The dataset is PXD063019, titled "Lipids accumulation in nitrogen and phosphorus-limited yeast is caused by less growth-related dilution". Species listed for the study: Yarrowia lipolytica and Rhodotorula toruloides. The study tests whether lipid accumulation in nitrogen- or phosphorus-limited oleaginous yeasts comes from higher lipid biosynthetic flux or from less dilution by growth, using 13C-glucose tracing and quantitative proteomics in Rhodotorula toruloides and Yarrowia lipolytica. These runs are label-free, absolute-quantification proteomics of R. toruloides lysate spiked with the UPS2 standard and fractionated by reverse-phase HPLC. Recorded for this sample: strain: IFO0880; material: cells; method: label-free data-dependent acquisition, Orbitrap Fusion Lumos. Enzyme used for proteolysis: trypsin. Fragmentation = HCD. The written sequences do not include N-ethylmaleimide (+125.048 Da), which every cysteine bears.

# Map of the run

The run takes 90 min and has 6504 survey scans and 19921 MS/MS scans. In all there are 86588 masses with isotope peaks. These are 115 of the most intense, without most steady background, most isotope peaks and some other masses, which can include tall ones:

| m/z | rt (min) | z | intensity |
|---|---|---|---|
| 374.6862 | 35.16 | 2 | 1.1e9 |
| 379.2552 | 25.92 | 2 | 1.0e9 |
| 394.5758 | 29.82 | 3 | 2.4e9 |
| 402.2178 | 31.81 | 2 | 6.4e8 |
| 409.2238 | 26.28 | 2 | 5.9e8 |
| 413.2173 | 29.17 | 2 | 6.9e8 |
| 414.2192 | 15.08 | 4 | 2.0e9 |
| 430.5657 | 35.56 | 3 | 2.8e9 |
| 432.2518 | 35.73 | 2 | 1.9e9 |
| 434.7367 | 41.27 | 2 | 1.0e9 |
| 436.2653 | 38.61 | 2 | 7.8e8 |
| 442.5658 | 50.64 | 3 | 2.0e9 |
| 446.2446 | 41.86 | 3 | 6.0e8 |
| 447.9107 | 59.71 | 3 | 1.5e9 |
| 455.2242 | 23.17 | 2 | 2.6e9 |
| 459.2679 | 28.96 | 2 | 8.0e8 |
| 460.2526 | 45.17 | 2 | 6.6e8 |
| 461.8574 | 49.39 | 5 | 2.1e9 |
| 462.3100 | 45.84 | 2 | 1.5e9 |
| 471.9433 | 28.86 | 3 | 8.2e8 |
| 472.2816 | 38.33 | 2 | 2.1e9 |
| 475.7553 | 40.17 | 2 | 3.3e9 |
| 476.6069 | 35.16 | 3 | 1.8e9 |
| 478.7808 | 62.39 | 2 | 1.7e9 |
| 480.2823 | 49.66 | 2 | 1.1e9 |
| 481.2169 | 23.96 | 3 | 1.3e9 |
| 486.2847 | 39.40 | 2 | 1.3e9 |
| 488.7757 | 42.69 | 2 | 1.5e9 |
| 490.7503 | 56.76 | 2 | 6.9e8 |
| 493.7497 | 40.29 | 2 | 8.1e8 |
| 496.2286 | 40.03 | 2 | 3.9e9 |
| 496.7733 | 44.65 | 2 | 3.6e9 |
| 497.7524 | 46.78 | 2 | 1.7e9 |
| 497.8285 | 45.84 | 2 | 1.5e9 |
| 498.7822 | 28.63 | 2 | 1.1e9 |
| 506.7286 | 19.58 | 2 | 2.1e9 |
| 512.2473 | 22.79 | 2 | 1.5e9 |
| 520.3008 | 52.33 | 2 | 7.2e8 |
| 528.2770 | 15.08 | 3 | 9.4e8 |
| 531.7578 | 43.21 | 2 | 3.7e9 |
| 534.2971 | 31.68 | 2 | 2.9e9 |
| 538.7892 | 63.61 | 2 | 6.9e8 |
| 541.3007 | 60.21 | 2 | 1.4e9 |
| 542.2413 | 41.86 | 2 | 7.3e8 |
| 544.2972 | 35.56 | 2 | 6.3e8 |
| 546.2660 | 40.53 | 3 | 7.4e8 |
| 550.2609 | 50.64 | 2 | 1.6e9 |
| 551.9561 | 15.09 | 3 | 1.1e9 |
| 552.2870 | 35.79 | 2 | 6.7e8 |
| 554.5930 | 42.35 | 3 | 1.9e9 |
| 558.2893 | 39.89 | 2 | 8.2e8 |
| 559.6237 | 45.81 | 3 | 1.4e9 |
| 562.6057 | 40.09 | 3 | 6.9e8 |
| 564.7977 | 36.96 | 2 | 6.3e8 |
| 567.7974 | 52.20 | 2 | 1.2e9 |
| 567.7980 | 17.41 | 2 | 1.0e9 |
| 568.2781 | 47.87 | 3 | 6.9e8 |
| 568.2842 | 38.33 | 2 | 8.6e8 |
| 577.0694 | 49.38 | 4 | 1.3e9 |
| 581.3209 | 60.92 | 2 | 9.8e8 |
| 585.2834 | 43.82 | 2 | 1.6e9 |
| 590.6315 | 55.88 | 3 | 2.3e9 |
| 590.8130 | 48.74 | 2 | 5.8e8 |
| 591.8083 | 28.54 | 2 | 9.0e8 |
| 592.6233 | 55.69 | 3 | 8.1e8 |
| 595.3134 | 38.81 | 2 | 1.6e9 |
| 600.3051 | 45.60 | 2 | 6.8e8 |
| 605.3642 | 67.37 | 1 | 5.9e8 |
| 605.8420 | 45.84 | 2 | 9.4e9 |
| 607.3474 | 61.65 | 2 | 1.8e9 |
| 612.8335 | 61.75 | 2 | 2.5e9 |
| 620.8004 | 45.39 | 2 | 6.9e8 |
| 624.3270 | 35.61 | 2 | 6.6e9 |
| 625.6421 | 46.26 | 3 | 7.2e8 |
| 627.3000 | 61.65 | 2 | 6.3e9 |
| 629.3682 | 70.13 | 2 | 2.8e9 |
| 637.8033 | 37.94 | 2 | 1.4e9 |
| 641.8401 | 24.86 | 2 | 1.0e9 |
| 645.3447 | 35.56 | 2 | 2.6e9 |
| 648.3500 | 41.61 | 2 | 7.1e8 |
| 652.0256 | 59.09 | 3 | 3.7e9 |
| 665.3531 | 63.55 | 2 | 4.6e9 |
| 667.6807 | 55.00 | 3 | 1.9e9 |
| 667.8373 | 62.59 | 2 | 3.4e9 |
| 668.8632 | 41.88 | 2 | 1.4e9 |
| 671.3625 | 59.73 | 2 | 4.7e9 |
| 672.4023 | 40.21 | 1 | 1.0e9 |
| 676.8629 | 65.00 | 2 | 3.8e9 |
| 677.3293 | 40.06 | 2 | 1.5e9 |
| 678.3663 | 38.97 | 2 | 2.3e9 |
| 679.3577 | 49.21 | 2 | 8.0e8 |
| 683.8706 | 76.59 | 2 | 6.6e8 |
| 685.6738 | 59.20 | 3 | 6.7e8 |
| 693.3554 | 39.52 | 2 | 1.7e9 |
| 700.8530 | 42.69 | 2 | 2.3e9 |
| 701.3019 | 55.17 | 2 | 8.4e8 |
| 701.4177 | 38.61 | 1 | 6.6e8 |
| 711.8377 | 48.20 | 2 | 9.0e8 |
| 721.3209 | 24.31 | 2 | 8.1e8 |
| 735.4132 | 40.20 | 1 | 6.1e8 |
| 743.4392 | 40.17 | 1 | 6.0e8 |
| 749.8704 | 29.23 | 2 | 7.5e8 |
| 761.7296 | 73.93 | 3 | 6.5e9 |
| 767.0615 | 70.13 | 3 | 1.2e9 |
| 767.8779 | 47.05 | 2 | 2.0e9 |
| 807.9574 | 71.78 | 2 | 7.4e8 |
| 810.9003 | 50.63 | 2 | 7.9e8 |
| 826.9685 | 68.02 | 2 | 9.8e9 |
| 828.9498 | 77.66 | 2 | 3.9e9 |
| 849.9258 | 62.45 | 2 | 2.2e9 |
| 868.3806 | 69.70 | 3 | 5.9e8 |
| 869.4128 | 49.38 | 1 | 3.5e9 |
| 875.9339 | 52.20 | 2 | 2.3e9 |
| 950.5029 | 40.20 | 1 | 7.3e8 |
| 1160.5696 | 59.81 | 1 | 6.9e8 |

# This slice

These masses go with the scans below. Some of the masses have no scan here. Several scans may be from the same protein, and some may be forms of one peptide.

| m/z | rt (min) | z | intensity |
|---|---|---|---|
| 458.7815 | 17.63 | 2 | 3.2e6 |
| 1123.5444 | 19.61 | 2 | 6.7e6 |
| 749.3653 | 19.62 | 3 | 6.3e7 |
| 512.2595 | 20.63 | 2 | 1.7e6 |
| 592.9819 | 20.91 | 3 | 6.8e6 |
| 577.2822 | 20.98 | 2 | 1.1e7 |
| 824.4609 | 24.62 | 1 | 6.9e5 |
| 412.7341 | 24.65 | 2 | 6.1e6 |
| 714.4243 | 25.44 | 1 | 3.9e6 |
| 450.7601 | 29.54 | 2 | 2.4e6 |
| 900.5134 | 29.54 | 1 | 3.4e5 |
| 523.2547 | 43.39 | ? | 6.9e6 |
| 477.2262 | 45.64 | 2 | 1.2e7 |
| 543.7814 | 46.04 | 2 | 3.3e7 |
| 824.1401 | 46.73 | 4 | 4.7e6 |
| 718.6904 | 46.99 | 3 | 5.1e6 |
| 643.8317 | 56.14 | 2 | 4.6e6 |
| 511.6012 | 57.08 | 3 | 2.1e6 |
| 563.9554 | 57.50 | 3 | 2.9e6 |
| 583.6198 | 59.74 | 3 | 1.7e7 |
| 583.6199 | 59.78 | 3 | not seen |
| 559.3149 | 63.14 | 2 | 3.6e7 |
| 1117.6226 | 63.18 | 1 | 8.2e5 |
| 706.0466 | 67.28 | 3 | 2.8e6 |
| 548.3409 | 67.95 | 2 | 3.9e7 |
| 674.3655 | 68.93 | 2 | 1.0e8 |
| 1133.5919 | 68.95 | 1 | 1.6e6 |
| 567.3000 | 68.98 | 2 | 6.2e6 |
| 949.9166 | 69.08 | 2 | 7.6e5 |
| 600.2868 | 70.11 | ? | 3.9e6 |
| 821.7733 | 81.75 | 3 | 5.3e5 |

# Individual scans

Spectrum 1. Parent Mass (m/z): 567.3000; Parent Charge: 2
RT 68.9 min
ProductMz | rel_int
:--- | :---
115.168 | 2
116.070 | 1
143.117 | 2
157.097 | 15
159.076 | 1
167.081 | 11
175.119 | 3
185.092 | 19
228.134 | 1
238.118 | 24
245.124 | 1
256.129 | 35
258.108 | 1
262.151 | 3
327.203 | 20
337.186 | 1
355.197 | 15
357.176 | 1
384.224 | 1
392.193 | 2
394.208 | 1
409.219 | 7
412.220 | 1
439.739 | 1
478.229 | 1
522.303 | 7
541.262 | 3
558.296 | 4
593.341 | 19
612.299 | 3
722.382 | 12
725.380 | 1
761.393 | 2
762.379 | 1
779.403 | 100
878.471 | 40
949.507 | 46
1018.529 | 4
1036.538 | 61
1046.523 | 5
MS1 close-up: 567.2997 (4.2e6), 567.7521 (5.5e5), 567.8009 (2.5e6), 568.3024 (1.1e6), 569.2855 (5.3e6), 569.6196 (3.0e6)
Best match: PSAVGEAIFSR
Conf.: firm
Protein: Phenazine biosynthesis PhzC/PhzF family protein (FGENESH: predicted gene_5.157, A0A0K3CHR1)
Peak annotations: 779.403 = y7+ | 1036.538 = y10+ | 949.507 = y9+ | 878.471 = y8+ | 256.129 = b3+ | 238.118 = b3-H2O+ | 327.203 = a4+ | 185.092 = b2+ | 593.341 = y5+ | 355.197 = b4+ | 157.097 = a2+ | 722.382 = y6+ | 167.081 = b2-H2O+ | 409.219 = y3+ | 522.303 = y4+ | 1018.529 = y10-H2O+ | 558.296 = precursor-H2O++ | 175.119 = y1+ | 541.262 = b6+ | 612.299 = b7+ | 262.151 = y2+ | 392.193 = y3-NH3+ | 761.393 = y7-H2O+ | 337.186 = b4-H2O+ | 412.220 = b5+ | 384.224 = a5+ | 394.208 = b5-H2O+ | 258.108 = int GEA | 725.380 = b8+ | 159.076 = int SA | 245.124 = y2-NH3+ | 439.739 = y8++ | 762.379 = y7-NH3+ | 357.176 = int AVGE | 228.134 = a3+

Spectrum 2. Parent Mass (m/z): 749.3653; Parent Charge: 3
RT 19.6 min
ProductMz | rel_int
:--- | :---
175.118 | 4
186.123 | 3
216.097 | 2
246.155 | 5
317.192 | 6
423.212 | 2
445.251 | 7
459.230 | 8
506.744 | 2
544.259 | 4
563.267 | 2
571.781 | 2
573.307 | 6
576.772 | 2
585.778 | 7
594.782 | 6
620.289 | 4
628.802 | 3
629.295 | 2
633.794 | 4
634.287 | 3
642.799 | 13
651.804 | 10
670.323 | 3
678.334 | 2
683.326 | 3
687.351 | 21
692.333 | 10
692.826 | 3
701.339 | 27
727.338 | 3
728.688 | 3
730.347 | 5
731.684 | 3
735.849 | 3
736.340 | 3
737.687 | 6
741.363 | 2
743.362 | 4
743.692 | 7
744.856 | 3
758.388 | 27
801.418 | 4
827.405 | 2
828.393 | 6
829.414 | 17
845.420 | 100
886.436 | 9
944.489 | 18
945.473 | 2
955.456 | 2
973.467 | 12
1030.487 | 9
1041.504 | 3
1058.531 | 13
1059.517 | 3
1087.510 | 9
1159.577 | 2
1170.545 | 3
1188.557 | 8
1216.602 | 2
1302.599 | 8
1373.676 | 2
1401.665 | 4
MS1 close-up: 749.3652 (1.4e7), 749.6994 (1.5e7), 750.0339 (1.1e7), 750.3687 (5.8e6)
Best match: GASSRPSSVGSGGTNVSANQQAAR
Conf.: firm
Protein: BY PROTMAP: gi|342319728|gb|EGU11675.1| Proteasome subunit alpha type [Rhodotorula glutinis ATCC 204091] (FGENESH: predicted gene_6.402, A0A0K3CCZ4)
Peak annotations: 845.420 = y8+ | 758.388 = y7+ | 701.339 = b16++ | 687.351 = y6+ | 944.489 = y9+ | 829.414 = b9+ | 1058.531 = y10+ | 642.799 = b15-H2O++ | 973.467 = b11+ | 651.804 = b15++ | 692.333 = b16-H2O++ | 1087.510 = b13+ | 886.436 = b10+ | 1030.487 = b12+ | 1188.557 = b14+ | 459.230 = b5+ | 1302.599 = b15+ | 585.778 = b14-H2O++ | 743.692 = precursor-NH3+++ | 445.251 = y4+ | 317.192 = y3+ | 594.782 = b14++ | 828.393 = y8-NH3+ | 573.307 = y5+ | 246.155 = y2+ | 730.347 = b8+ | 743.362 = precursor-H2O+++ | 544.259 = b13++ | 175.118 = y1+ | 1401.665 = b16+ | 801.418 = a9+ | 1059.517 = y22++ | 628.802 = y13-NH3++ | 735.849 = b17-H2O++ | 1041.504 = y10-NH3+ | 744.856 = b17++ | 1170.545 = b14-H2O+ | 670.323 = y6-NH3+ | 736.340 = b17-NH3++ | 692.826 = b16-NH3++ | 216.097 = b3+ | 741.363 = y7-NH3+ | 827.405 = y8-H2O+ | 571.781 = y11-NH3++ | 955.456 = b11-H2O+ | 1159.577 = y11+ | 506.744 = b12-H2O++ | 423.212 = y8++ | 1373.676 = a16+ | 945.473 = a11+ | 1216.602 = y12+

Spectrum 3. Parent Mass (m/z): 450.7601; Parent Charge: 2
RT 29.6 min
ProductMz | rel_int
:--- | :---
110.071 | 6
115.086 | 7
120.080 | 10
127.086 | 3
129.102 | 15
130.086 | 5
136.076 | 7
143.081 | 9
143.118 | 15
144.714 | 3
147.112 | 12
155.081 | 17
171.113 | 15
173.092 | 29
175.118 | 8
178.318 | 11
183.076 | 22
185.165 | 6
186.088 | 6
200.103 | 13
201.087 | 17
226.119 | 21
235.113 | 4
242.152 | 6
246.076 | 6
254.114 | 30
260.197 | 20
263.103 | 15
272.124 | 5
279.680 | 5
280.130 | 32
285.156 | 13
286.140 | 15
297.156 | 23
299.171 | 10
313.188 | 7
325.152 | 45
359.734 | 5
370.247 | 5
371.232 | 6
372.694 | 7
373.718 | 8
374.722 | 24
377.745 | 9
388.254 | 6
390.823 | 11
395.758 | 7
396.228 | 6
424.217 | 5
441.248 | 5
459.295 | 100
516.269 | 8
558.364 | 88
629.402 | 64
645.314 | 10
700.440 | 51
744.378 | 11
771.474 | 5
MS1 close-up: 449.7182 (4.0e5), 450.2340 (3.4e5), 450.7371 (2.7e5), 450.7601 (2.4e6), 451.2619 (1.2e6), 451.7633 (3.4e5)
Best match: EAAAVAQLK
Conf.: firm
Protein: non-specific serine/threonine protein kinase (FGENESH: predicted gene_3.508, A0A0K3CG73)
Peak annotations: 459.295 = y4+ | 558.364 = y5+ | 629.402 = y6+ | 700.440 = y7+ | 325.152 = b4-H2O+ | 254.114 = b3-H2O+ | 173.092 = a2+ | 183.076 = b2-H2O+ | 260.197 = y2+ | 201.087 = b2+ | 129.102 = y1-H2O+ | 171.113 = int AV | 143.118 = int AV-CO | 200.103 = int AQ | 147.112 = y1+ | 299.171 = int VAQ | 143.081 = int AA | 115.086 = int AA-CO | 313.188 = int AQL | 371.232 = y3-NH3+ | 388.254 = y3+ | 242.152 = int QL | 272.124 = b3+ | 771.474 = y8+ | 130.086 = y1-NH3+ | 424.217 = b5-H2O+ | 279.680 = y5++ | 370.247 = y3-H2O+

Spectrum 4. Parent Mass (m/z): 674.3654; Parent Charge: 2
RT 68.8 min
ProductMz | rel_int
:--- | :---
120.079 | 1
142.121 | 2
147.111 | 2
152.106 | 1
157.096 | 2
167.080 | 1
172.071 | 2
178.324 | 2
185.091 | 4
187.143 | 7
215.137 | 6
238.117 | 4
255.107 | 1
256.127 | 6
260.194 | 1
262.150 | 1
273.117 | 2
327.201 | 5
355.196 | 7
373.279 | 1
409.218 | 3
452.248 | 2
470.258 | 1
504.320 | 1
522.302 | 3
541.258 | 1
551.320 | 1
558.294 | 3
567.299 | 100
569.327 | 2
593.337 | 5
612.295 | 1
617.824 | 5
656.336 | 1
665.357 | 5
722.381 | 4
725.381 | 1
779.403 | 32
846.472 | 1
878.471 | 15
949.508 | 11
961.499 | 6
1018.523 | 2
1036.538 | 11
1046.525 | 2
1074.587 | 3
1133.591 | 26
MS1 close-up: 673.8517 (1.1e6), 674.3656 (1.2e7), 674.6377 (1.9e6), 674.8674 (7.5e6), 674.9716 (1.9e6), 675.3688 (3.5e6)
Relative to scan 1, this peptide measures about 214.13 Da heavier. Shared peaks include that scan's y3+, y4+, y5+, y6+, y7+, y8+, y9+ and y10+. Shifted by that mass: that scan's b3+ to 470.258 (b5+ here), b4+ to 569.327 (b6+ here).
Best match: LTPSAVGEAIFSR
Conf.: firm
Protein: Phenazine biosynthesis PhzC/PhzF family protein (FGENESH: predicted gene_5.157, A0A0K3CHR1)
Peak annotations: 567.299 = y11++ | 779.403 = y7+ | 1133.591 = y11+ | 878.471 = y8+ | 1036.538 = y10+ | 949.508 = y9+ | 187.143 = a2+ | 355.196 = int PSAV | 256.127 = int PSA | 215.137 = b2+ | 617.824 = y12++ | 665.357 = precursor-H2O++ | 593.337 = y5+ | 185.091 = int PS | 238.117 = int PSA-H2O | 722.381 = y6+ | 558.294 = y11-H2O++ | 409.218 = y3+ | 522.302 = y4+ | 157.096 = int VG | 452.248 = b5-H2O+ | 569.327 = b6+ | 1018.523 = y10-H2O+ | 541.258 = int PSAVGE | 262.150 = y2+ | 551.320 = b6-H2O+ | 167.080 = int PS-H2O | 470.258 = b5+ | 120.079 = imm(F)

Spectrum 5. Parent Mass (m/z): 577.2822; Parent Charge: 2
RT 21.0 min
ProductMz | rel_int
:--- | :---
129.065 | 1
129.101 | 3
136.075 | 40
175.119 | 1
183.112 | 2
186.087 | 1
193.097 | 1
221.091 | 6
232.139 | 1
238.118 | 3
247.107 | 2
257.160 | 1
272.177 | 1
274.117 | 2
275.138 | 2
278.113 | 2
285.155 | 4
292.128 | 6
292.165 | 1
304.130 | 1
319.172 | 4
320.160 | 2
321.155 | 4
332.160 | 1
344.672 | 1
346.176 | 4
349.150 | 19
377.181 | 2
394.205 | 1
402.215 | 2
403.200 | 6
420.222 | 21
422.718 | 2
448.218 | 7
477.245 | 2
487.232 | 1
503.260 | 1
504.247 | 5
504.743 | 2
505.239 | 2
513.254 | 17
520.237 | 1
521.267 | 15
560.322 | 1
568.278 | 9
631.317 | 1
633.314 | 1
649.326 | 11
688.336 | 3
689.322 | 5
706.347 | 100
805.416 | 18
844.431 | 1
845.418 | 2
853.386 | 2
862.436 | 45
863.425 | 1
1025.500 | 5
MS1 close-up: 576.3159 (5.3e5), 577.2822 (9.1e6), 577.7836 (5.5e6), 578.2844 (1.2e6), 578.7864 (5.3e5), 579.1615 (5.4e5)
Best match: GAYGVGQTTSGR
Conf.: firm
Protein: Uncharacterized protein (AAT19DRAFT_15244, A0A2T0A6Q3)
Peak annotations: 706.347 = y7+ | 862.436 = y9+ | 136.075 = imm(Y) | 420.222 = y4+ | 349.150 = b4+ | 805.416 = y8+ | 513.254 = y10++ | 521.267 = y5+ | 649.326 = y6+ | 568.278 = precursor-H2O++ | 448.218 = b5+ | 221.091 = int YG | 292.128 = b3+ | 1025.500 = y10+ | 689.322 = y7-NH3+ | 321.155 = a4+ | 285.155 = int VGQ | 319.172 = y3+ | 688.336 = y7-H2O+ | 422.718 = y9-H2O++ | 477.245 = a6+ | 505.239 = b6+ | 845.418 = y9-NH3+ | 320.160 = int YGV | 504.743 = y10-NH3++ | 377.181 = int YGVG | 274.117 = b3-H2O+ | 232.139 = y2+ | 175.119 = y1+ | 487.232 = b6-H2O+ | 844.431 = y9-H2O+ | 186.087 = int GQ | 394.205 = y8-H2O++ | 503.260 = y5-H2O+ | 344.672 = y7-H2O++ | 631.317 = y6-H2O+ | 129.065 = b2+ | 193.097 = int YG-CO

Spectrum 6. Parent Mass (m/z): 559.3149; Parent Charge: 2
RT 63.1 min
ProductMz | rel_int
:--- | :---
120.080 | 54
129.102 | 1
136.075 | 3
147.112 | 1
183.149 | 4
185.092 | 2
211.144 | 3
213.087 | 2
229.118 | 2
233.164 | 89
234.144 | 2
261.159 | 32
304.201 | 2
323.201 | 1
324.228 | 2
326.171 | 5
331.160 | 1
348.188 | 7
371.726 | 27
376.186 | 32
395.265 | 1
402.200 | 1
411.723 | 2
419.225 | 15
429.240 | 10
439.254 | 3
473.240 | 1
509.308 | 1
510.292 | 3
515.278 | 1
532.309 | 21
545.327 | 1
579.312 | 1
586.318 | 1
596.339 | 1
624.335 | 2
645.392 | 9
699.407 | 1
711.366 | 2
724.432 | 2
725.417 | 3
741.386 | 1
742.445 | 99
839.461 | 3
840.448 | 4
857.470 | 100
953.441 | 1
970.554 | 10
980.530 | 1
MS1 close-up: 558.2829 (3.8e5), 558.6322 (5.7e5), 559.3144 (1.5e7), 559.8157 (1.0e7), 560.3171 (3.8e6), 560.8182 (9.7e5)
Best match: FLDPILANSK
Conf.: firm
Protein: RHTO0S05e03752g1_1 (RHTO0S_05e03752g, A0A061ATH2)
Peak annotations: 857.470 = y8+ | 742.445 = y7+ | 233.164 = a2+ | 120.080 = imm(F) | 261.159 = b2+ | 376.186 = b3+ | 371.726 = y7++ | 532.309 = y5+ | 419.225 = y4+ | 429.240 = y8++ | 970.554 = y9+ | 645.392 = y6+ | 348.188 = y3+ | 326.171 = int LDP | 183.149 = int PI-CO | 840.448 = y8-NH3+ | 439.254 = int LDPI | 211.144 = int PI | 839.461 = y8-H2O+ | 725.417 = y7-NH3+ | 229.118 = int LD | 324.228 = int PIL | 213.087 = int DP | 234.144 = y2+ | 185.092 = int DP-CO | 724.432 = y7-H2O+ | 699.407 = b6+ | 147.112 = y1+ | 473.240 = b4+ | 586.318 = b5+ | 331.160 = y3-NH3+ | 509.308 = int PILAN | 596.339 = int PILANS | 515.278 = y5-NH3+ | 395.265 = int PILA | 323.201 = y6++ | 129.102 = y1-H2O+ | 402.200 = y4-NH3+

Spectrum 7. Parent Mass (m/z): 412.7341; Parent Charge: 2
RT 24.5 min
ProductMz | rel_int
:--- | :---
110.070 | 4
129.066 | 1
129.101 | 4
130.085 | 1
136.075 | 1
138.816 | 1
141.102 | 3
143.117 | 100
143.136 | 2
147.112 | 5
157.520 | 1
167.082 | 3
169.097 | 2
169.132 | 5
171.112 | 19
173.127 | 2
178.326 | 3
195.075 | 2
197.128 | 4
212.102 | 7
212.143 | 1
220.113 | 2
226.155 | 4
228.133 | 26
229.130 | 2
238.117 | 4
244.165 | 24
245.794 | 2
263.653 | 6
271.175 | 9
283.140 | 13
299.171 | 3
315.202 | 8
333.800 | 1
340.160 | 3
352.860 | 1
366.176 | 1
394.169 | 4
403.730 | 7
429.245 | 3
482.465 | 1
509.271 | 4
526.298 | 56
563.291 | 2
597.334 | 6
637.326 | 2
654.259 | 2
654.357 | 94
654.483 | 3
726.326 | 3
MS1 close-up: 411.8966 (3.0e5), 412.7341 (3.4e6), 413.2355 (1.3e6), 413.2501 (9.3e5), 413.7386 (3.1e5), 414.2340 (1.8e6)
Best match: GLGAPNAPK
Conf.: firm
Protein: BY PROTMAP: gi|342319728|gb|EGU11675.1| Proteasome subunit alpha type [Rhodotorula glutinis ATCC 204091] (FGENESH: predicted gene_6.402, A0A0K3CCZ4)
Peak annotations: 143.117 = a2+ | 654.357 = y7+ | 526.298 = y5+ | 228.133 = b3+ | 244.165 = y2+ | 171.112 = b2+ | 283.140 = int APN | 271.175 = a4+ | 315.202 = y3+ | 403.730 = precursor-H2O++ | 212.102 = int PN | 263.653 = y5++ | 597.334 = y6+ | 147.112 = y1+ | 509.271 = y5-NH3+ | 129.101 = y1-H2O+ | 226.155 = y2-H2O+ | 299.171 = b4+ | 429.245 = y4+ | 141.102 = int AP-CO | 340.160 = int GAPN | 563.291 = b7-H2O+ | 169.097 = int AP | 637.326 = y7-NH3+ | 129.066 = int GA | 130.085 = y1-NH3+

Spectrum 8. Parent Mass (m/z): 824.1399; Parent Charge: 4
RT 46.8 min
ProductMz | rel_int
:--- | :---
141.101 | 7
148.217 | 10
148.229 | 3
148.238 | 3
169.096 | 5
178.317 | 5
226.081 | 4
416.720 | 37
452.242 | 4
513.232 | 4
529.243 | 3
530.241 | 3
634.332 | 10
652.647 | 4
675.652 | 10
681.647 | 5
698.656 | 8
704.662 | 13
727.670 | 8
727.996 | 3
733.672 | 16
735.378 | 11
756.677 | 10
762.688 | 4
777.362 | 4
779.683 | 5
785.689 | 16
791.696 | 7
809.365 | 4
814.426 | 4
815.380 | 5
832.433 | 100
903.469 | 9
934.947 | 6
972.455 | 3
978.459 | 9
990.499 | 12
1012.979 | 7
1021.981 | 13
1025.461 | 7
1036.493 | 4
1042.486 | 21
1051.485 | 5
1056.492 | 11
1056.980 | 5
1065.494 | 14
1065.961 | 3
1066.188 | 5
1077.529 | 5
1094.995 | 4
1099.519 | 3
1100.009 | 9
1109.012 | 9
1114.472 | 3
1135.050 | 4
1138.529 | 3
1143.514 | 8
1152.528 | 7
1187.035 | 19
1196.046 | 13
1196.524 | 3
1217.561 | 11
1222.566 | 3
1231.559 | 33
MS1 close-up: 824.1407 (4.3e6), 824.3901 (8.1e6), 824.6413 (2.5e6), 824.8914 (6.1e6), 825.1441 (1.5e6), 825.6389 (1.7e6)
Best match: PASADRQPSDATAERPFASSSSSSAPTSMLQR
Conf.: good
Protein: Acetyl-coenzyme A transporter 1 (AAT19DRAFT_10946, A0A2S9ZYD1)
Peak annotations: 832.433 = y7+ | 416.720 = y7++ | 1231.559 = b25++ | 1042.486 = y30+++ | 1187.035 = b24-H2O++ | 1065.494 = b21++ | 1196.046 = b24++ | 1021.981 = b20++ | 990.499 = y9+ | 1056.492 = b21-H2O++ | 735.378 = y6+ | 634.332 = y5+ | 978.459 = b19++ | 1109.012 = b22++ | 1100.009 = b22-H2O++ | 903.469 = y8+ | 1143.514 = b23-H2O++ | 141.101 = a2+ | 1012.979 = b20-H2O++ | 1152.528 = b23++ | 1025.461 = b10+ | 934.947 = b18++ | 169.096 = b2+ | 1077.529 = y10+ | 681.647 = b20+++ | 1056.980 = b21-NH3++ | 1135.050 = y22++ | 652.647 = b19+++ | 777.362 = b15++ | 452.242 = y8++ | 814.426 = y7-H2O+ | 513.232 = b10++ | 1222.566 = b25-H2O++ | 1099.519 = y21++

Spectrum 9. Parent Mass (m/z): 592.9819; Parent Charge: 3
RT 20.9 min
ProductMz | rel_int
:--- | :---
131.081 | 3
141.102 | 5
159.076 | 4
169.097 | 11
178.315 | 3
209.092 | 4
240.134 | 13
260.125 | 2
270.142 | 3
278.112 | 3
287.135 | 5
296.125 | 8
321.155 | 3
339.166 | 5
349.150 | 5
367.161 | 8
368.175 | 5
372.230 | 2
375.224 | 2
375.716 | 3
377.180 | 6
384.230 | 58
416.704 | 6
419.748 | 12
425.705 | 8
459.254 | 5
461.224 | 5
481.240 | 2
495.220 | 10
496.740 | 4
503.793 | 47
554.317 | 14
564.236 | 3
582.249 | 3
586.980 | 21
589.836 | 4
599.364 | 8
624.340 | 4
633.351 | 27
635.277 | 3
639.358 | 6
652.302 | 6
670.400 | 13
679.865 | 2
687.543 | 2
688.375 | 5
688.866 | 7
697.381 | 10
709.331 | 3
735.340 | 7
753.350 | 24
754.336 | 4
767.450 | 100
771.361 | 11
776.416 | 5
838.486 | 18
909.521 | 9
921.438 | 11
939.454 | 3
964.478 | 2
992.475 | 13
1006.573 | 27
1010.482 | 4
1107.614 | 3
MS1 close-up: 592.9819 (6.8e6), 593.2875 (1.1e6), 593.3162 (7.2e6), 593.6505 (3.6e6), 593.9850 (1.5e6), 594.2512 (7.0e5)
Best match: QPSAQSATPAAPAARPQK
Conf.: firm
Protein: RNA pol II accessory factor, Cdc73 family-domain containing protein (FGENESH: predicted gene_15.227, A0A0K3CRG5)
Peak annotations: 767.450 = y7+ | 384.230 = y7++ | 503.793 = y10++ | 633.351 = y13++ | 1006.573 = y10+ | 753.350 = b8-H2O+ | 586.980 = precursor-H2O+++ | 838.486 = y8+ | 554.317 = y11++ | 240.134 = int PAA | 670.400 = y6+ | 992.475 = b11-H2O+ | 419.748 = y8++ | 169.097 = int PA | 921.438 = b10-H2O+ | 771.361 = b8+ | 697.381 = y14++ | 495.220 = b5-NH3+ | 909.521 = y9+ | 296.125 = b3-NH3+ | 599.364 = y5+ | 367.161 = b4-NH3+ | 688.866 = y14-NH3++ | 652.302 = b7-H2O+ | 776.416 = y16++ | 141.102 = int PA-CO | 688.375 = y14-H2O++ | 287.135 = int SAQ | 1010.482 = b11+ | 209.092 = b2-NH3+ | 589.836 = y12++ | 624.340 = y13-H2O++ | 754.336 = b8-NH3+ | 159.076 = int SA | 131.081 = int SA-CO | 270.142 = int ATP | 582.249 = b6-NH3+ | 375.716 = y7-NH3++ | 939.454 = b10+ | 260.125 = int SAT

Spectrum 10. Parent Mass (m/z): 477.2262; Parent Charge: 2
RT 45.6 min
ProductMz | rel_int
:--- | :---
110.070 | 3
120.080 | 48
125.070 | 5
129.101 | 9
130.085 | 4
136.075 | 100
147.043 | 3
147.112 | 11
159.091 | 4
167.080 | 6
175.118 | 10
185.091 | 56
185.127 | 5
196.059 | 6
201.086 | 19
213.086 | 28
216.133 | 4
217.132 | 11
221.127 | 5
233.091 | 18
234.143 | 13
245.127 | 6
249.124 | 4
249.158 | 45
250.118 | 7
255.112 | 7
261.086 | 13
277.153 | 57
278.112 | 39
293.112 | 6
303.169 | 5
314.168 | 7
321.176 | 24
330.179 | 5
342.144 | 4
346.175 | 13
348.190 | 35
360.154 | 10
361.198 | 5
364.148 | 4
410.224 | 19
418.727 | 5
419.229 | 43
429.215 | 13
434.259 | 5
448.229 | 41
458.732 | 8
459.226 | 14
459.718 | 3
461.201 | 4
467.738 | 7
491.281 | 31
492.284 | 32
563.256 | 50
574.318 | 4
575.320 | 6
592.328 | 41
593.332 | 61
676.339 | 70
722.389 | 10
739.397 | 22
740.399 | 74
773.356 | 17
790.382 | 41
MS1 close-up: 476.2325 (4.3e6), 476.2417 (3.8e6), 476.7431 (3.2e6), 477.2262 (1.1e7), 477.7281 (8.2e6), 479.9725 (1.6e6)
Best match: YNIDSWR
Conf.: firm
Protein: RHTO0S05e09098g1_1 (RHTO0S_05e09098g, A0A061AZY0)
Peak annotations: 136.075 = imm(Y) | 676.339 = y5+ | 563.256 = y4+ | 790.382 = y6+ | 448.229 = y3+ | 278.112 = b2+ | 773.356 = y6-NH3+ | 261.086 = b2-NH3+ | 175.118 = y1+ | 250.118 = a2+ | 361.198 = y2+ | 159.091 = imm(W)

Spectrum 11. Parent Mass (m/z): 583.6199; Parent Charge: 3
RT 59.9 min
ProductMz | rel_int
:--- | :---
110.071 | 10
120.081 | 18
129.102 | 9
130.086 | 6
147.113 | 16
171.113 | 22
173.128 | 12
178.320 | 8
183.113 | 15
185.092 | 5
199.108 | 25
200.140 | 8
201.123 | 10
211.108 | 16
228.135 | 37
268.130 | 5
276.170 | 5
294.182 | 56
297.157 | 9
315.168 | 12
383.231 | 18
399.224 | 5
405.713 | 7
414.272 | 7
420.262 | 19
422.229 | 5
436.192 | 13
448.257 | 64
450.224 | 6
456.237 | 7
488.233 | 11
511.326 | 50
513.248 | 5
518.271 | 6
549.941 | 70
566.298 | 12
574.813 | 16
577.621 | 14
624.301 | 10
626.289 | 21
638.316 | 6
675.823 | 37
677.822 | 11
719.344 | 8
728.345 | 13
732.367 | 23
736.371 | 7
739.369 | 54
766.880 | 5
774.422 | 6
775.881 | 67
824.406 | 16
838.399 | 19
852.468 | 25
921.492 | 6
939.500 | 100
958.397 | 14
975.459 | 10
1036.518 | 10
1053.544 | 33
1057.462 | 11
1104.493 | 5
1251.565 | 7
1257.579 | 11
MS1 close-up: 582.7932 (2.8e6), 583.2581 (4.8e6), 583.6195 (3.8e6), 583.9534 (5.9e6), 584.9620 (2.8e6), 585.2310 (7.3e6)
Best match: TPSLVFEHVN(deam)NTDFK
Conf.: good
Alternatives: TPSLVFEHVNN(deam)TDFK - speculative
The peaks do not settle the modification site.
Protein: Casein kinase II subunit alpha (Rt10032_c11g4401, A0A511KLM5)
Peak annotations for the first candidate: 549.941 = y14+++ | 775.881 = y13++ | 294.182 = y2+ | 675.823 = y11++ | 199.108 = b2+ | 732.367 = y12++ | 171.113 = a2+ | 626.289 = y10++ | 838.399 = y7+ | 120.081 = imm(F) | 824.406 = y14++ | 147.113 = y1+ | 577.621 = precursor-H2O+++ | 728.345 = b13++ | 488.233 = y8++ | 975.459 = y8+ | 110.071 = imm(H) | 624.301 = y5+ | 129.102 = y1-H2O+ | 719.344 = b13-H2O++ | 1251.565 = y10+ | 456.237 = b8++ | 130.086 = y1-NH3+ | 268.130 = b3-H2O+ | 766.880 = y13-H2O++ | 1104.493 = y9+ | 276.170 = y2-H2O+ | 513.248 = int VFEH | 399.224 = b4+

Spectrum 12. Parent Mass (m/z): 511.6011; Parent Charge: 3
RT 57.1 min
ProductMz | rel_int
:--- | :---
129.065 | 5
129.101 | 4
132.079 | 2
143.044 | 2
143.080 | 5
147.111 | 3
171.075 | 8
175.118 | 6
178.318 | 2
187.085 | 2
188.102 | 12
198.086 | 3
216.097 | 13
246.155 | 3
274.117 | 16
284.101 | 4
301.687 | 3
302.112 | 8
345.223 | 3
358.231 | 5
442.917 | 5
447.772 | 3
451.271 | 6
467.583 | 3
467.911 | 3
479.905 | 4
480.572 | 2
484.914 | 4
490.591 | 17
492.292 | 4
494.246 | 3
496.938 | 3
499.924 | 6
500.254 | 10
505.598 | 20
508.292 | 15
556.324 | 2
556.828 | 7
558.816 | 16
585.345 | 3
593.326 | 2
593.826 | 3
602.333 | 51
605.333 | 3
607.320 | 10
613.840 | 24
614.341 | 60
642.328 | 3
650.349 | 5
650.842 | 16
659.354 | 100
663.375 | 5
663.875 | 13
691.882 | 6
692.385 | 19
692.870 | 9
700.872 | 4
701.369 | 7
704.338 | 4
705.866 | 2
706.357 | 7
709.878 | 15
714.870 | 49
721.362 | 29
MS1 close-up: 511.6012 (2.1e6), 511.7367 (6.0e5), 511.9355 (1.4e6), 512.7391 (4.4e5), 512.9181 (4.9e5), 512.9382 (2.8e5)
Best match: NTNSTNWLSALRR
Conf.: firm
Protein: BY PROTMAP: gi|472581643|gb|EMS19371.1| zinc finger, PHD-type protein [Rhodosporidium toruloides NP11] (FGENESH: predicted gene_9.509, A0A0K3CKU7)
Peak annotations: 659.354 = y11++ | 602.333 = y10++ | 505.598 = precursor-H2O+++ | 558.816 = y9++ | 650.842 = y11-NH3++ | 709.878 = y12++ | 508.292 = y8++ | 216.097 = b2+ | 188.102 = a2+ | 701.369 = y12-NH3++ | 175.118 = y1+ | 451.271 = y7++ | 358.231 = y6++ | 650.349 = y11-H2O++ | 700.872 = y12-H2O++ | 585.345 = y5-NH3+ | 593.826 = y10-NH3++ | 198.086 = b2-H2O+ | 301.687 = y5++ | 593.326 = y10-H2O++

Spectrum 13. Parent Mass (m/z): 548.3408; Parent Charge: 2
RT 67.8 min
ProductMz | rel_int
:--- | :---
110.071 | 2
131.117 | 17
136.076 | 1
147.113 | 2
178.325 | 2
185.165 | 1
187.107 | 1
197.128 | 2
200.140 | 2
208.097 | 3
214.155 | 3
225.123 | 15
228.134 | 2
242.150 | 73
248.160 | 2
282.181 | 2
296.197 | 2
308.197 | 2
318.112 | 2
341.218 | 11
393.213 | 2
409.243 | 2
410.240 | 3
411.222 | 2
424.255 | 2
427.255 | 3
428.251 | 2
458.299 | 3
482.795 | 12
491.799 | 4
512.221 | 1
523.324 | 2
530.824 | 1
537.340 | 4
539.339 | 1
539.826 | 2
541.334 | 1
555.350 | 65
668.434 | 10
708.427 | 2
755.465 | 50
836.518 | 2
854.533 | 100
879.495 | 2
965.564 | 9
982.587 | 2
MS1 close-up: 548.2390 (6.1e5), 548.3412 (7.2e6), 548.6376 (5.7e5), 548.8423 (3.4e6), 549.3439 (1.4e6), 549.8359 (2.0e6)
Best match: LQVSLPPLTK
Conf.: firm
Protein: RHTO0S05e09098g1_1 (RHTO0S_05e09098g, A0A061AZY0)
Peak annotations: 854.533 = y8+ | 242.150 = b2+ | 555.350 = y5+ | 755.465 = y7+ | 225.123 = b2-NH3+ | 482.795 = y9-H2O++ | 341.218 = b3+ | 668.434 = y6+ | 965.564 = y9-NH3+ | 537.340 = y5-H2O+ | 491.799 = y9++ | 458.299 = y4+ | 214.155 = a2+ | 410.240 = b4-H2O+ | 836.518 = y8-H2O+ | 523.324 = b5-H2O+ | 982.587 = y9+ | 428.251 = b4+ | 200.140 = int QV-CO | 411.222 = b4-NH3+ | 308.197 = int LPP | 539.826 = precursor-NH3++ | 409.243 = int PPLT | 147.113 = y1+ | 248.160 = y2+ | 228.134 = int QV | 541.334 = b5+ | 539.339 = precursor-H2O++ | 187.107 = int VS

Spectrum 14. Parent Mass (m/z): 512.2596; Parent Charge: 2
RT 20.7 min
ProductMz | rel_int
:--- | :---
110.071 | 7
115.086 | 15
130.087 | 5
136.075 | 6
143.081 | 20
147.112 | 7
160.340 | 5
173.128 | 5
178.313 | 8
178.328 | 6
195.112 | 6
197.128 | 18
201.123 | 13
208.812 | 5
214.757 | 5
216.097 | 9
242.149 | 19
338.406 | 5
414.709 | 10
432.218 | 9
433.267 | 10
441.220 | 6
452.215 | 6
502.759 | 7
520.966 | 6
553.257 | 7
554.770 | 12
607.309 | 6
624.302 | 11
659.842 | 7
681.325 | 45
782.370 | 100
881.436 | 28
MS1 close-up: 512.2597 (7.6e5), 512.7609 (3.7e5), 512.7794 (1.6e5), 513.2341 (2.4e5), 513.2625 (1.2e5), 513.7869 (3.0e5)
Best match: AAVTGATSMSK
Conf.: firm
Protein: Uncharacterized protein (AAT19DRAFT_10028, A0A2T0A1P5)
Peak annotations: 782.370 = y8+ | 681.325 = y7+ | 881.436 = y9+ | 143.081 = b2+ | 242.149 = b3+ | 115.086 = a2+ | 201.123 = int VT | 624.302 = y6+ | 432.218 = y9-H2O++ | 553.257 = y5+ | 147.112 = y1+ | 452.215 = y4+ | 441.220 = y9++ | 130.087 = y1-NH3+ | 173.128 = int VT-CO

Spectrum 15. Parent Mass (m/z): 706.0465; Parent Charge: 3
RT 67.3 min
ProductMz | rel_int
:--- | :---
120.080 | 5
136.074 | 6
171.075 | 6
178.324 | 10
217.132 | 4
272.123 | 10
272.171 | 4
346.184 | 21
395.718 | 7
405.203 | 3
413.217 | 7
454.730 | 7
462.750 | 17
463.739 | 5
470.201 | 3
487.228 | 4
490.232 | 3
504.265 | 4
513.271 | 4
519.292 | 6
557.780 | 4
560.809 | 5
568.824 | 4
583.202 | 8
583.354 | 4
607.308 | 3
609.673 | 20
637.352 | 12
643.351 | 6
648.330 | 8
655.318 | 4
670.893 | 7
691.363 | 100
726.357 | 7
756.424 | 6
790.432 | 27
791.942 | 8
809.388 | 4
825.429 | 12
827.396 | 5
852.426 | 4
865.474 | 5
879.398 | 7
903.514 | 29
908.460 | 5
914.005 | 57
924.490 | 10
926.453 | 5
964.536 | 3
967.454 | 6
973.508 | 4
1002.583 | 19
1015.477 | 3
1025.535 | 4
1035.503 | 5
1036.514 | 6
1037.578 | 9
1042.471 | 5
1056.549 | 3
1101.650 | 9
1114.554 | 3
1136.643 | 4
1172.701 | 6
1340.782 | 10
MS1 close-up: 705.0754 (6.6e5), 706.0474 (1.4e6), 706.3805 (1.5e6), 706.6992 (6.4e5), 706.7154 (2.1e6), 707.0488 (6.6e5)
Best match: TSTPFAGNPAAVVLVPANHPR
Conf.: firm
Protein: Phenazine biosynthesis PhzC/PhzF family protein (FGENESH: predicted gene_5.157, A0A0K3CHR1)
Peak annotations: 691.363 = y6+ | 914.005 = y18++ | 903.514 = y8+ | 790.432 = y7+ | 346.184 = y6++ | 609.673 = y18+++ | 1002.583 = y9+ | 272.123 = b3-H2O+ | 1340.782 = y13+ | 1101.650 = y10+ | 791.942 = y16++ | 670.893 = y13++ | 395.718 = y7++ | 756.424 = y15++ | 643.351 = y19+++ | 1172.701 = y11+ | 171.075 = b2-H2O+ | 865.474 = y17++ | 120.080 = imm(F) | 487.228 = int PFAGN | 272.171 = y2+ | 1015.477 = b11+ | 964.536 = y19++ | 1114.554 = b12+

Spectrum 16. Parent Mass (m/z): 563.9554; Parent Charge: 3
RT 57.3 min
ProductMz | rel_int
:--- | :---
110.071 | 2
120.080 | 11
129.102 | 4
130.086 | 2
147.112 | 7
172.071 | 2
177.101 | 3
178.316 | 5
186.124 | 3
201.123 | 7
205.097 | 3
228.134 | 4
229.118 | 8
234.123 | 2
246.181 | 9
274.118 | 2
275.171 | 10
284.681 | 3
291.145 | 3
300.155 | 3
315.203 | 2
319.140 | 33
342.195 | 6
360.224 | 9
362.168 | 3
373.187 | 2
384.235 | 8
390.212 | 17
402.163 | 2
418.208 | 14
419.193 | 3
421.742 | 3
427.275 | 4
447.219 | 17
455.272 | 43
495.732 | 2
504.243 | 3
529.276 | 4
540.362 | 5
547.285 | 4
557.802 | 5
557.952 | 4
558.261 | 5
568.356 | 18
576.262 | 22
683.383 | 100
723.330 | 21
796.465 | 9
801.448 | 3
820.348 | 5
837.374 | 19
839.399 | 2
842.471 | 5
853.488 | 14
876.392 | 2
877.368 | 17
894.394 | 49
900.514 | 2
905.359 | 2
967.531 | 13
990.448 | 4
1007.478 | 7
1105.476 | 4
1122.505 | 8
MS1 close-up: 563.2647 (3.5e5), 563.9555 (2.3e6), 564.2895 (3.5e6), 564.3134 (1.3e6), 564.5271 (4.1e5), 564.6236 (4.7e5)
Best match: RAGVAIDLGNFEGDGAK
Conf.: good
Peak annotations: 683.383 = b7+ | 894.394 = y9+ | 455.272 = b5+ | 319.140 = int GNF | 576.262 = y6+ | 723.330 = y7+ | 837.374 = y8+ | 568.356 = b6+ | 447.219 = y5+ | 877.368 = y9-NH3+ | 853.488 = b9+ | 967.531 = b10+ | 120.080 = imm(F) | 275.171 = y3+ | 796.465 = b8+ | 229.118 = int ID | 384.235 = b4+ | 1122.505 = y11+ | 147.112 = y1+ | 201.123 = y2-NH3+ | 1007.478 = y10+ | 342.195 = b7++ | 540.362 = a6+ | 820.348 = y8-NH3+ | 557.802 = b11++ | 228.134 = int AGV | 990.448 = y10-NH3+ | 427.275 = a5+ | 1105.476 = y11-NH3+ | 557.952 = precursor-H2O+++ | 129.102 = y1-H2O+ | 504.243 = y10++ | 362.168 = y7++ | 284.681 = b6++ | 300.155 = int AID | 419.193 = y8++ | 130.086 = y1-NH3+ | 172.071 = int GN | 495.732 = y10-NH3++

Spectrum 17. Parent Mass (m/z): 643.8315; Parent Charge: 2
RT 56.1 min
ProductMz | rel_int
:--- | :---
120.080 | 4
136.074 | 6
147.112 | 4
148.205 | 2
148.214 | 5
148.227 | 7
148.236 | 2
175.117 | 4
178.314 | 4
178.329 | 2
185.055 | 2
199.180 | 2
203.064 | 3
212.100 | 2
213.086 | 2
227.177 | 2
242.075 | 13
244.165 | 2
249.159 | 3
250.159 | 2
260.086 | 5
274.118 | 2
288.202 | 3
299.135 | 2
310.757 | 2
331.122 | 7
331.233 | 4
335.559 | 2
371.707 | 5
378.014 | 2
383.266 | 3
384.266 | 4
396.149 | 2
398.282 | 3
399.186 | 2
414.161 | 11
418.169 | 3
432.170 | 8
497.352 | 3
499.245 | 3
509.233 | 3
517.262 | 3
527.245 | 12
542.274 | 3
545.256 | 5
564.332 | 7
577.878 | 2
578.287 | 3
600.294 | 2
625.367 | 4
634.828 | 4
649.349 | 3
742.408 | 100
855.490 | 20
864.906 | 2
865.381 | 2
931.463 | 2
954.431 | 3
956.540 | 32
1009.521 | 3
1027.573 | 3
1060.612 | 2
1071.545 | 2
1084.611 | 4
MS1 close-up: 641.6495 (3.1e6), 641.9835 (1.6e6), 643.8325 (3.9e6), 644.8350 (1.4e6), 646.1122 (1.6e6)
Best match: DSGATLPVEEIR
Conf.: firm
Protein: Uncharacterized protein (FGENESH: predicted gene_1.277, A0A0K3CB89)
Peak annotations: 742.408 = y6+ | 956.540 = y8+ | 855.490 = y7+ | 242.075 = b3-H2O+ | 527.245 = b6-H2O+ | 414.161 = b5-H2O+ | 432.170 = b5+ | 331.122 = b4+ | 545.256 = b6+ | 371.707 = y6++ | 260.086 = b3+ | 1084.611 = y10+ | 634.828 = precursor-H2O++ | 175.117 = y1+ | 203.064 = b2+ | 288.202 = y2+ | 517.262 = a6+ | 1027.573 = y9+ | 185.055 = b2-H2O+

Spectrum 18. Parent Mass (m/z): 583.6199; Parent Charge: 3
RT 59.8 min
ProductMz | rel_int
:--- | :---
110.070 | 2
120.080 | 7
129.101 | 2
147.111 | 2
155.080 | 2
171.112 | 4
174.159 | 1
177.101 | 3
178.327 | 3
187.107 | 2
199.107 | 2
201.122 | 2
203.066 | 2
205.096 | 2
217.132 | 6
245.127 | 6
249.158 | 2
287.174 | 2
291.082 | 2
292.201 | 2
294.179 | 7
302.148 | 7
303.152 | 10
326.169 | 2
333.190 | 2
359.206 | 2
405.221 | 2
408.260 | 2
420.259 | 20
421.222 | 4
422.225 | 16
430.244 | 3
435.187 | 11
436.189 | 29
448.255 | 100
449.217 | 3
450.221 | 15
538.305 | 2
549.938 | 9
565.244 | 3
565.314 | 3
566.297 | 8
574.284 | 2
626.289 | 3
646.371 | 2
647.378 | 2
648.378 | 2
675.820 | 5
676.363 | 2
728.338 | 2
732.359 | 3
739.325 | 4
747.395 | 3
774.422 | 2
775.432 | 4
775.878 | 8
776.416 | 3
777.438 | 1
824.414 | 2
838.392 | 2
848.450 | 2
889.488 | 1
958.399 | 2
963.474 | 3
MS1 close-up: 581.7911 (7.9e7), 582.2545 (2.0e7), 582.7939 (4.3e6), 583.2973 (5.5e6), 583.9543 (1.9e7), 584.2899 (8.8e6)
Best match: TPSLVFEHVNN(deam)TDFK
Conf.: tentative
Alternatives: TPSLVFEHVN(deam)NTDFK - tentative
The peaks do not settle the modification site.
Protein: Casein kinase II subunit alpha (Rt10032_c11g4401, A0A511KLM5)
Peak annotations for the first candidate: 549.938 = y14+++ | 775.878 = y13++ | 294.179 = y2+ | 120.080 = imm(F) | 675.820 = y11++ | 739.325 = y6+ | 171.112 = a2+ | 626.289 = y10++ | 732.359 = y12++ | 147.111 = y1+ | 199.107 = b2+ | 824.414 = y14++ | 110.070 = imm(H) | 838.392 = y7+ | 728.338 = b13++ | 129.101 = y1-H2O+

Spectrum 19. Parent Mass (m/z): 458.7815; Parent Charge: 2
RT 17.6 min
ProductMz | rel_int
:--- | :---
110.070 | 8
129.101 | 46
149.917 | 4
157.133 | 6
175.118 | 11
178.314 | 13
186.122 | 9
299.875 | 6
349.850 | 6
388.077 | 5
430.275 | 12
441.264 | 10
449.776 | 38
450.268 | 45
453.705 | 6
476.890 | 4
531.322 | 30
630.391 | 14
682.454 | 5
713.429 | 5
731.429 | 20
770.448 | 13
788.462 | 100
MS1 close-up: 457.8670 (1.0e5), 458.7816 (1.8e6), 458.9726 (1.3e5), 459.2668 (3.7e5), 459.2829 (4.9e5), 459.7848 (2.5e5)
Best match: KGTVTGVVR
Conf.: firm
Protein: BY PROTMAP: gi|472581643|gb|EMS19371.1| zinc finger, PHD-type protein [Rhodosporidium toruloides NP11] (FGENESH: predicted gene_9.509, A0A0K3CKU7)
Peak annotations: 788.462 = y8+ | 450.268 = precursor-NH3++ | 449.776 = precursor-H2O++ | 531.322 = y5+ | 630.391 = y6+ | 770.448 = y8-H2O+ | 430.275 = y4+ | 175.118 = y1+ | 186.122 = b2+ | 713.429 = y7-H2O+

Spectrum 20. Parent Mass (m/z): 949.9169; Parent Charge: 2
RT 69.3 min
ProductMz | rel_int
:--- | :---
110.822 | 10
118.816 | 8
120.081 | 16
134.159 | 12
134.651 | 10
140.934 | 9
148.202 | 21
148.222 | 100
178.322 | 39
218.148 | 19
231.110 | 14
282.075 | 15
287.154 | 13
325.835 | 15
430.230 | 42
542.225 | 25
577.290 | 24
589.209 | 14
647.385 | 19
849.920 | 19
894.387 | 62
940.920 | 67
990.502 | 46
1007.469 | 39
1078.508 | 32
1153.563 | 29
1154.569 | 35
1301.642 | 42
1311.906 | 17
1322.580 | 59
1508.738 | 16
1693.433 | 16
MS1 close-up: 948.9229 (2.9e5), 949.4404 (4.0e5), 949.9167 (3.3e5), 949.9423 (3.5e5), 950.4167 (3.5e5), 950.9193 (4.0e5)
Best match: QFDSVDEAISDDFPDAK
Conf.: good
Protein: RHTO0S05e09098g1_1 (RHTO0S_05e09098g, A0A061AZY0)
Peak annotations: 940.920 = precursor-H2O++ | 894.387 = y8+ | 1322.580 = y12+ | 430.230 = y4+ | 1007.469 = y9+ | 1078.508 = y10+ | 577.290 = y5+ | 218.148 = y2+ | 120.081 = imm(F)

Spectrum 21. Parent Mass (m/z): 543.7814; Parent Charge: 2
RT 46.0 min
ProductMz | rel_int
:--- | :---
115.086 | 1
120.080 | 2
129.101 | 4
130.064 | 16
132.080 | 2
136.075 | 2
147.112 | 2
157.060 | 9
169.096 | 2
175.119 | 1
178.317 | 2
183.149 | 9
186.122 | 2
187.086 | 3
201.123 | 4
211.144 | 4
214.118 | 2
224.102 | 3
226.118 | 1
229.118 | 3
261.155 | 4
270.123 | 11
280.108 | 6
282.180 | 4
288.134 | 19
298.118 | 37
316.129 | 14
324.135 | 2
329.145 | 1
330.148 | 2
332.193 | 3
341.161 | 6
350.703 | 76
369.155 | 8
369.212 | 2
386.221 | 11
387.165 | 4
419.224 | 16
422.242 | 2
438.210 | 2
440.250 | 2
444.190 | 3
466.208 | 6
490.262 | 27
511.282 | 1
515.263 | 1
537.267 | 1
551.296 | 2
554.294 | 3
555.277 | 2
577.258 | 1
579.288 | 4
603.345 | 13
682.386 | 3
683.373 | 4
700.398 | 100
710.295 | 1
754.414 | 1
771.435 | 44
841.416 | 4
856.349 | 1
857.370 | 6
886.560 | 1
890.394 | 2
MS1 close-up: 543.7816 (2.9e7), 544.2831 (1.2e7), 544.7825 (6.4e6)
Best match: EWAPLASANK
Conf.: firm
Protein: RHTO0S06e08438g1_1 (RHTO0S_06e08438g, A0A061B4N6)
Peak annotations: 700.398 = y7+ | 350.703 = y7++ | 771.435 = y8+ | 298.118 = b2-H2O+ | 490.262 = y5+ | 288.134 = a2+ | 419.224 = y4+ | 316.129 = b2+ | 603.345 = y6+ | 386.221 = y8++ | 183.149 = int PL-CO | 369.155 = b3-H2O+ | 466.208 = b4-H2O+ | 211.144 = int PL | 261.155 = y2+ | 282.180 = int APL | 579.288 = b5-H2O+ | 129.101 = y1-H2O+ | 387.165 = b3+ | 683.373 = y7-NH3+ | 682.386 = y7-H2O+ | 332.193 = y3+ | 554.294 = int PLASAN | 440.250 = int PLASA | 169.096 = int AP | 147.112 = y1+ | 369.212 = int PLAS | 754.414 = y8-NH3+

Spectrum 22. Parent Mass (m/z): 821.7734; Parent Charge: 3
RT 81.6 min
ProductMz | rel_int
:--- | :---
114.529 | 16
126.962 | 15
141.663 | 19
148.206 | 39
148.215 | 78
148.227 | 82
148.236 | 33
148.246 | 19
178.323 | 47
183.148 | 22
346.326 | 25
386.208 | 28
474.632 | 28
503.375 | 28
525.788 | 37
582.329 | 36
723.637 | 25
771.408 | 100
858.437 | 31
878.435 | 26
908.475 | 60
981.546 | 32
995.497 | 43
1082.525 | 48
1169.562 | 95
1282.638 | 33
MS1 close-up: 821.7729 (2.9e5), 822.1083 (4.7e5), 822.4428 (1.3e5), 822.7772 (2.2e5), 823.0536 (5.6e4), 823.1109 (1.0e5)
Best match: RALTSNQPISLLSSSGTEVFDLK
Conf.: good
Protein: RNA pol II accessory factor, Cdc73 family-domain containing protein (FGENESH: predicted gene_15.227, A0A0K3CRG5)
Peak annotations: 771.408 = b7+ | 1169.562 = y11+ | 908.475 = y8+ | 1082.525 = y10+ | 995.497 = y9+ | 525.788 = b10-H2O++ | 582.329 = b11-H2O++ | 1282.638 = y12+ | 981.546 = b9+ | 386.208 = b7++

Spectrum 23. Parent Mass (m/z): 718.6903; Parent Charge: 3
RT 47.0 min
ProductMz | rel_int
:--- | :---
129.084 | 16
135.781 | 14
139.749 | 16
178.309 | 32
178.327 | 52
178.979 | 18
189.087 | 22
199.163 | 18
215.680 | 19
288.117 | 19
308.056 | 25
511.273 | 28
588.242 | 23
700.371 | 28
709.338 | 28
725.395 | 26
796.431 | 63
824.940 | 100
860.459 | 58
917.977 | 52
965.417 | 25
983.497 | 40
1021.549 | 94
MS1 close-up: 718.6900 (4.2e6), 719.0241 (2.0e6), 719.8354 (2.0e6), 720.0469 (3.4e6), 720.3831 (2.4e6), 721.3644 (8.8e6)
Best match: TSMDAGPSSLSVPQAPNPNRK
Conf.: good
Protein: Uncharacterized protein (AAT19DRAFT_15244, A0A2T0A6Q3)
Peak annotations: 824.940 = y16++ | 1021.549 = y9+ | 796.431 = y7+ | 860.459 = y17++ | 917.977 = y18++ | 983.497 = y19++ | 511.273 = y9++ | 725.395 = y6+ | 189.087 = b2+

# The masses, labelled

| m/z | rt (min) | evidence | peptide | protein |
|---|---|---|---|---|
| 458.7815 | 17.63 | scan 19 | KGTVTGVVR | BY PROTMAP: gi|472581643|gb|EMS19371.1| zinc finger, PHD-type protein [Rhodosporidium toruloides NP11] (A0A0K3CKU7) |
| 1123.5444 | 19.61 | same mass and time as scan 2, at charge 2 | GASSRPSSVGSGGTNVSANQQAAR | BY PROTMAP: gi|342319728|gb|EGU11675.1| Proteasome subunit alpha type [Rhodotorula glutinis ATCC 204091] (A0A0K3CCZ4) |
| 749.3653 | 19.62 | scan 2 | GASSRPSSVGSGGTNVSANQQAAR | BY PROTMAP: gi|342319728|gb|EGU11675.1| Proteasome subunit alpha type [Rhodotorula glutinis ATCC 204091] (A0A0K3CCZ4) |
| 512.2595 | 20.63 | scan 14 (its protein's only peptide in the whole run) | AAVTGATSMSK | Uncharacterized protein (A0A2T0A1P5) (rests on one peptide) |
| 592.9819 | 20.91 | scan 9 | QPSAQSATPAAPAARPQK | RNA pol II accessory factor, Cdc73 family-domain containing protein (A0A0K3CRG5) |
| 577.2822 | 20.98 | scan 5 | GAYGVGQTTSGR | Uncharacterized protein (A0A2T0A6Q3) |
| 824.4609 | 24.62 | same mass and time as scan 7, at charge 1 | GLGAPNAPK | BY PROTMAP: gi|342319728|gb|EGU11675.1| Proteasome subunit alpha type [Rhodotorula glutinis ATCC 204091] (A0A0K3CCZ4) |
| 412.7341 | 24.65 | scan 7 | GLGAPNAPK | BY PROTMAP: gi|342319728|gb|EGU11675.1| Proteasome subunit alpha type [Rhodotorula glutinis ATCC 204091] (A0A0K3CCZ4) |
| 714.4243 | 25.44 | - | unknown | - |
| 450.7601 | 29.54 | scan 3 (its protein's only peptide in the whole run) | EAAAVAQLK | non-specific serine/threonine protein kinase (A0A0K3CG73) (rests on one peptide) |
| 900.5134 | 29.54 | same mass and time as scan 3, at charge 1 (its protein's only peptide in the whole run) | EAAAVAQLK | non-specific serine/threonine protein kinase (A0A0K3CG73) (rests on one peptide) |
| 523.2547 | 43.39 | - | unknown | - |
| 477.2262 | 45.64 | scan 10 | YNIDSWR | RHTO0S05e09098g1_1 (A0A061AZY0) |
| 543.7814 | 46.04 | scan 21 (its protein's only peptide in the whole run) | EWAPLASANK | RHTO0S06e08438g1_1 (A0A061B4N6) (rests on one peptide) |
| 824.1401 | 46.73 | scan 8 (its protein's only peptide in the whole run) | PASADRQPSDATAERPFASSSSSSAPTSMLQR | Acetyl-coenzyme A transporter 1 (A0A2S9ZYD1) (rests on one peptide) |
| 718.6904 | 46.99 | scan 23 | TSMDAGPSSLSVPQAPNPNRK | Uncharacterized protein (A0A2T0A6Q3) |
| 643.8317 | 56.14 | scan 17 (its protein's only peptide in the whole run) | DSGATLPVEEIR | Uncharacterized protein (A0A0K3CB89) (rests on one peptide) |
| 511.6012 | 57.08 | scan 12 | NTNSTNWLSALRR | BY PROTMAP: gi|472581643|gb|EMS19371.1| zinc finger, PHD-type protein [Rhodosporidium toruloides NP11] (A0A0K3CKU7) |
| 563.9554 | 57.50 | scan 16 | RAGVAIDLGNFEGDGAK | - |
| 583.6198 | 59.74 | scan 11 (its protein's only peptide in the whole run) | TPSLVFEHVN(deam)NTDFK (site uncertain) | Casein kinase II subunit alpha (A0A511KLM5) (rests on one peptide) |
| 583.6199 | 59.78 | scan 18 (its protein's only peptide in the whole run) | TPSLVFEHVNN(deam)TDFK (site uncertain) | Casein kinase II subunit alpha (A0A511KLM5) (rests on one peptide) |
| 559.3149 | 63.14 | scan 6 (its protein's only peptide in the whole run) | FLDPILANSK | RHTO0S05e03752g1_1 (A0A061ATH2) (rests on one peptide) |
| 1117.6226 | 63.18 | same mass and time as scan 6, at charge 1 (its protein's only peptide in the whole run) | FLDPILANSK | RHTO0S05e03752g1_1 (A0A061ATH2) (rests on one peptide) |
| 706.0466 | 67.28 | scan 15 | TSTPFAGNPAAVVLVPANHPR | Phenazine biosynthesis PhzC/PhzF family protein (A0A0K3CHR1) |
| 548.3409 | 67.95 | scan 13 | LQVSLPPLTK | RHTO0S05e09098g1_1 (A0A061AZY0) |
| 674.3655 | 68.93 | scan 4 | LTPSAVGEAIFSR | Phenazine biosynthesis PhzC/PhzF family protein (A0A0K3CHR1) |
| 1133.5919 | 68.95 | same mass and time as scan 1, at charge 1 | PSAVGEAIFSR | Phenazine biosynthesis PhzC/PhzF family protein (A0A0K3CHR1) |
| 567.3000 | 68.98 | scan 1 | PSAVGEAIFSR | Phenazine biosynthesis PhzC/PhzF family protein (A0A0K3CHR1) |
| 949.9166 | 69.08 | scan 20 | QFDSVDEAISDDFPDAK | RHTO0S05e09098g1_1 (A0A061AZY0) |
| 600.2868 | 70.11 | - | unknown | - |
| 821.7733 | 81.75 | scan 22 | RALTSNQPISLLSSSGTEVFDLK | RNA pol II accessory factor, Cdc73 family-domain containing protein (A0A0K3CRG5) |

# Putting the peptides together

- Scans 1, 4 and 15: 3 peptides of Phenazine biosynthesis PhzC/PhzF family protein (FGENESH: predicted gene_5.157, A0A0K3CHR1). These scans cover residues 81-101 and 268-280 of its 419 residues.
- Scans 2 and 7: 2 peptides of BY PROTMAP: gi|342319728|gb|EGU11675.1| Proteasome subunit alpha type [Rhodotorula glutinis ATCC 204091] (FGENESH: predicted gene_6.402, A0A0K3CCZ4). These scans cover residues 366-374 and 378-401 of its 1211 residues.
- Scans 5 and 23: 2 peptides of Uncharacterized protein (AAT19DRAFT_15244, A0A2T0A6Q3). These scans cover residues 118-129 and 263-283 of its 448 residues.
- Scans 9 and 22: 2 peptides of RNA pol II accessory factor, Cdc73 family-domain containing protein (FGENESH: predicted gene_15.227, A0A0K3CRG5). These scans cover residues 12-34 and 241-258 of its 452 residues.
- Scans 10, 13 and 20: 3 peptides of RHTO0S05e09098g1_1 (RHTO0S_05e09098g, A0A061AZY0). These scans cover residues 9-18, 172-188 and 236-242 of its 458 residues.
- Scans 12 and 19: 2 peptides of BY PROTMAP: gi|472581643|gb|EMS19371.1| zinc finger, PHD-type protein [Rhodosporidium toruloides NP11] (FGENESH: predicted gene_9.509, A0A0K3CKU7). These scans cover residues 75-87 and 390-398 of its 971 residues.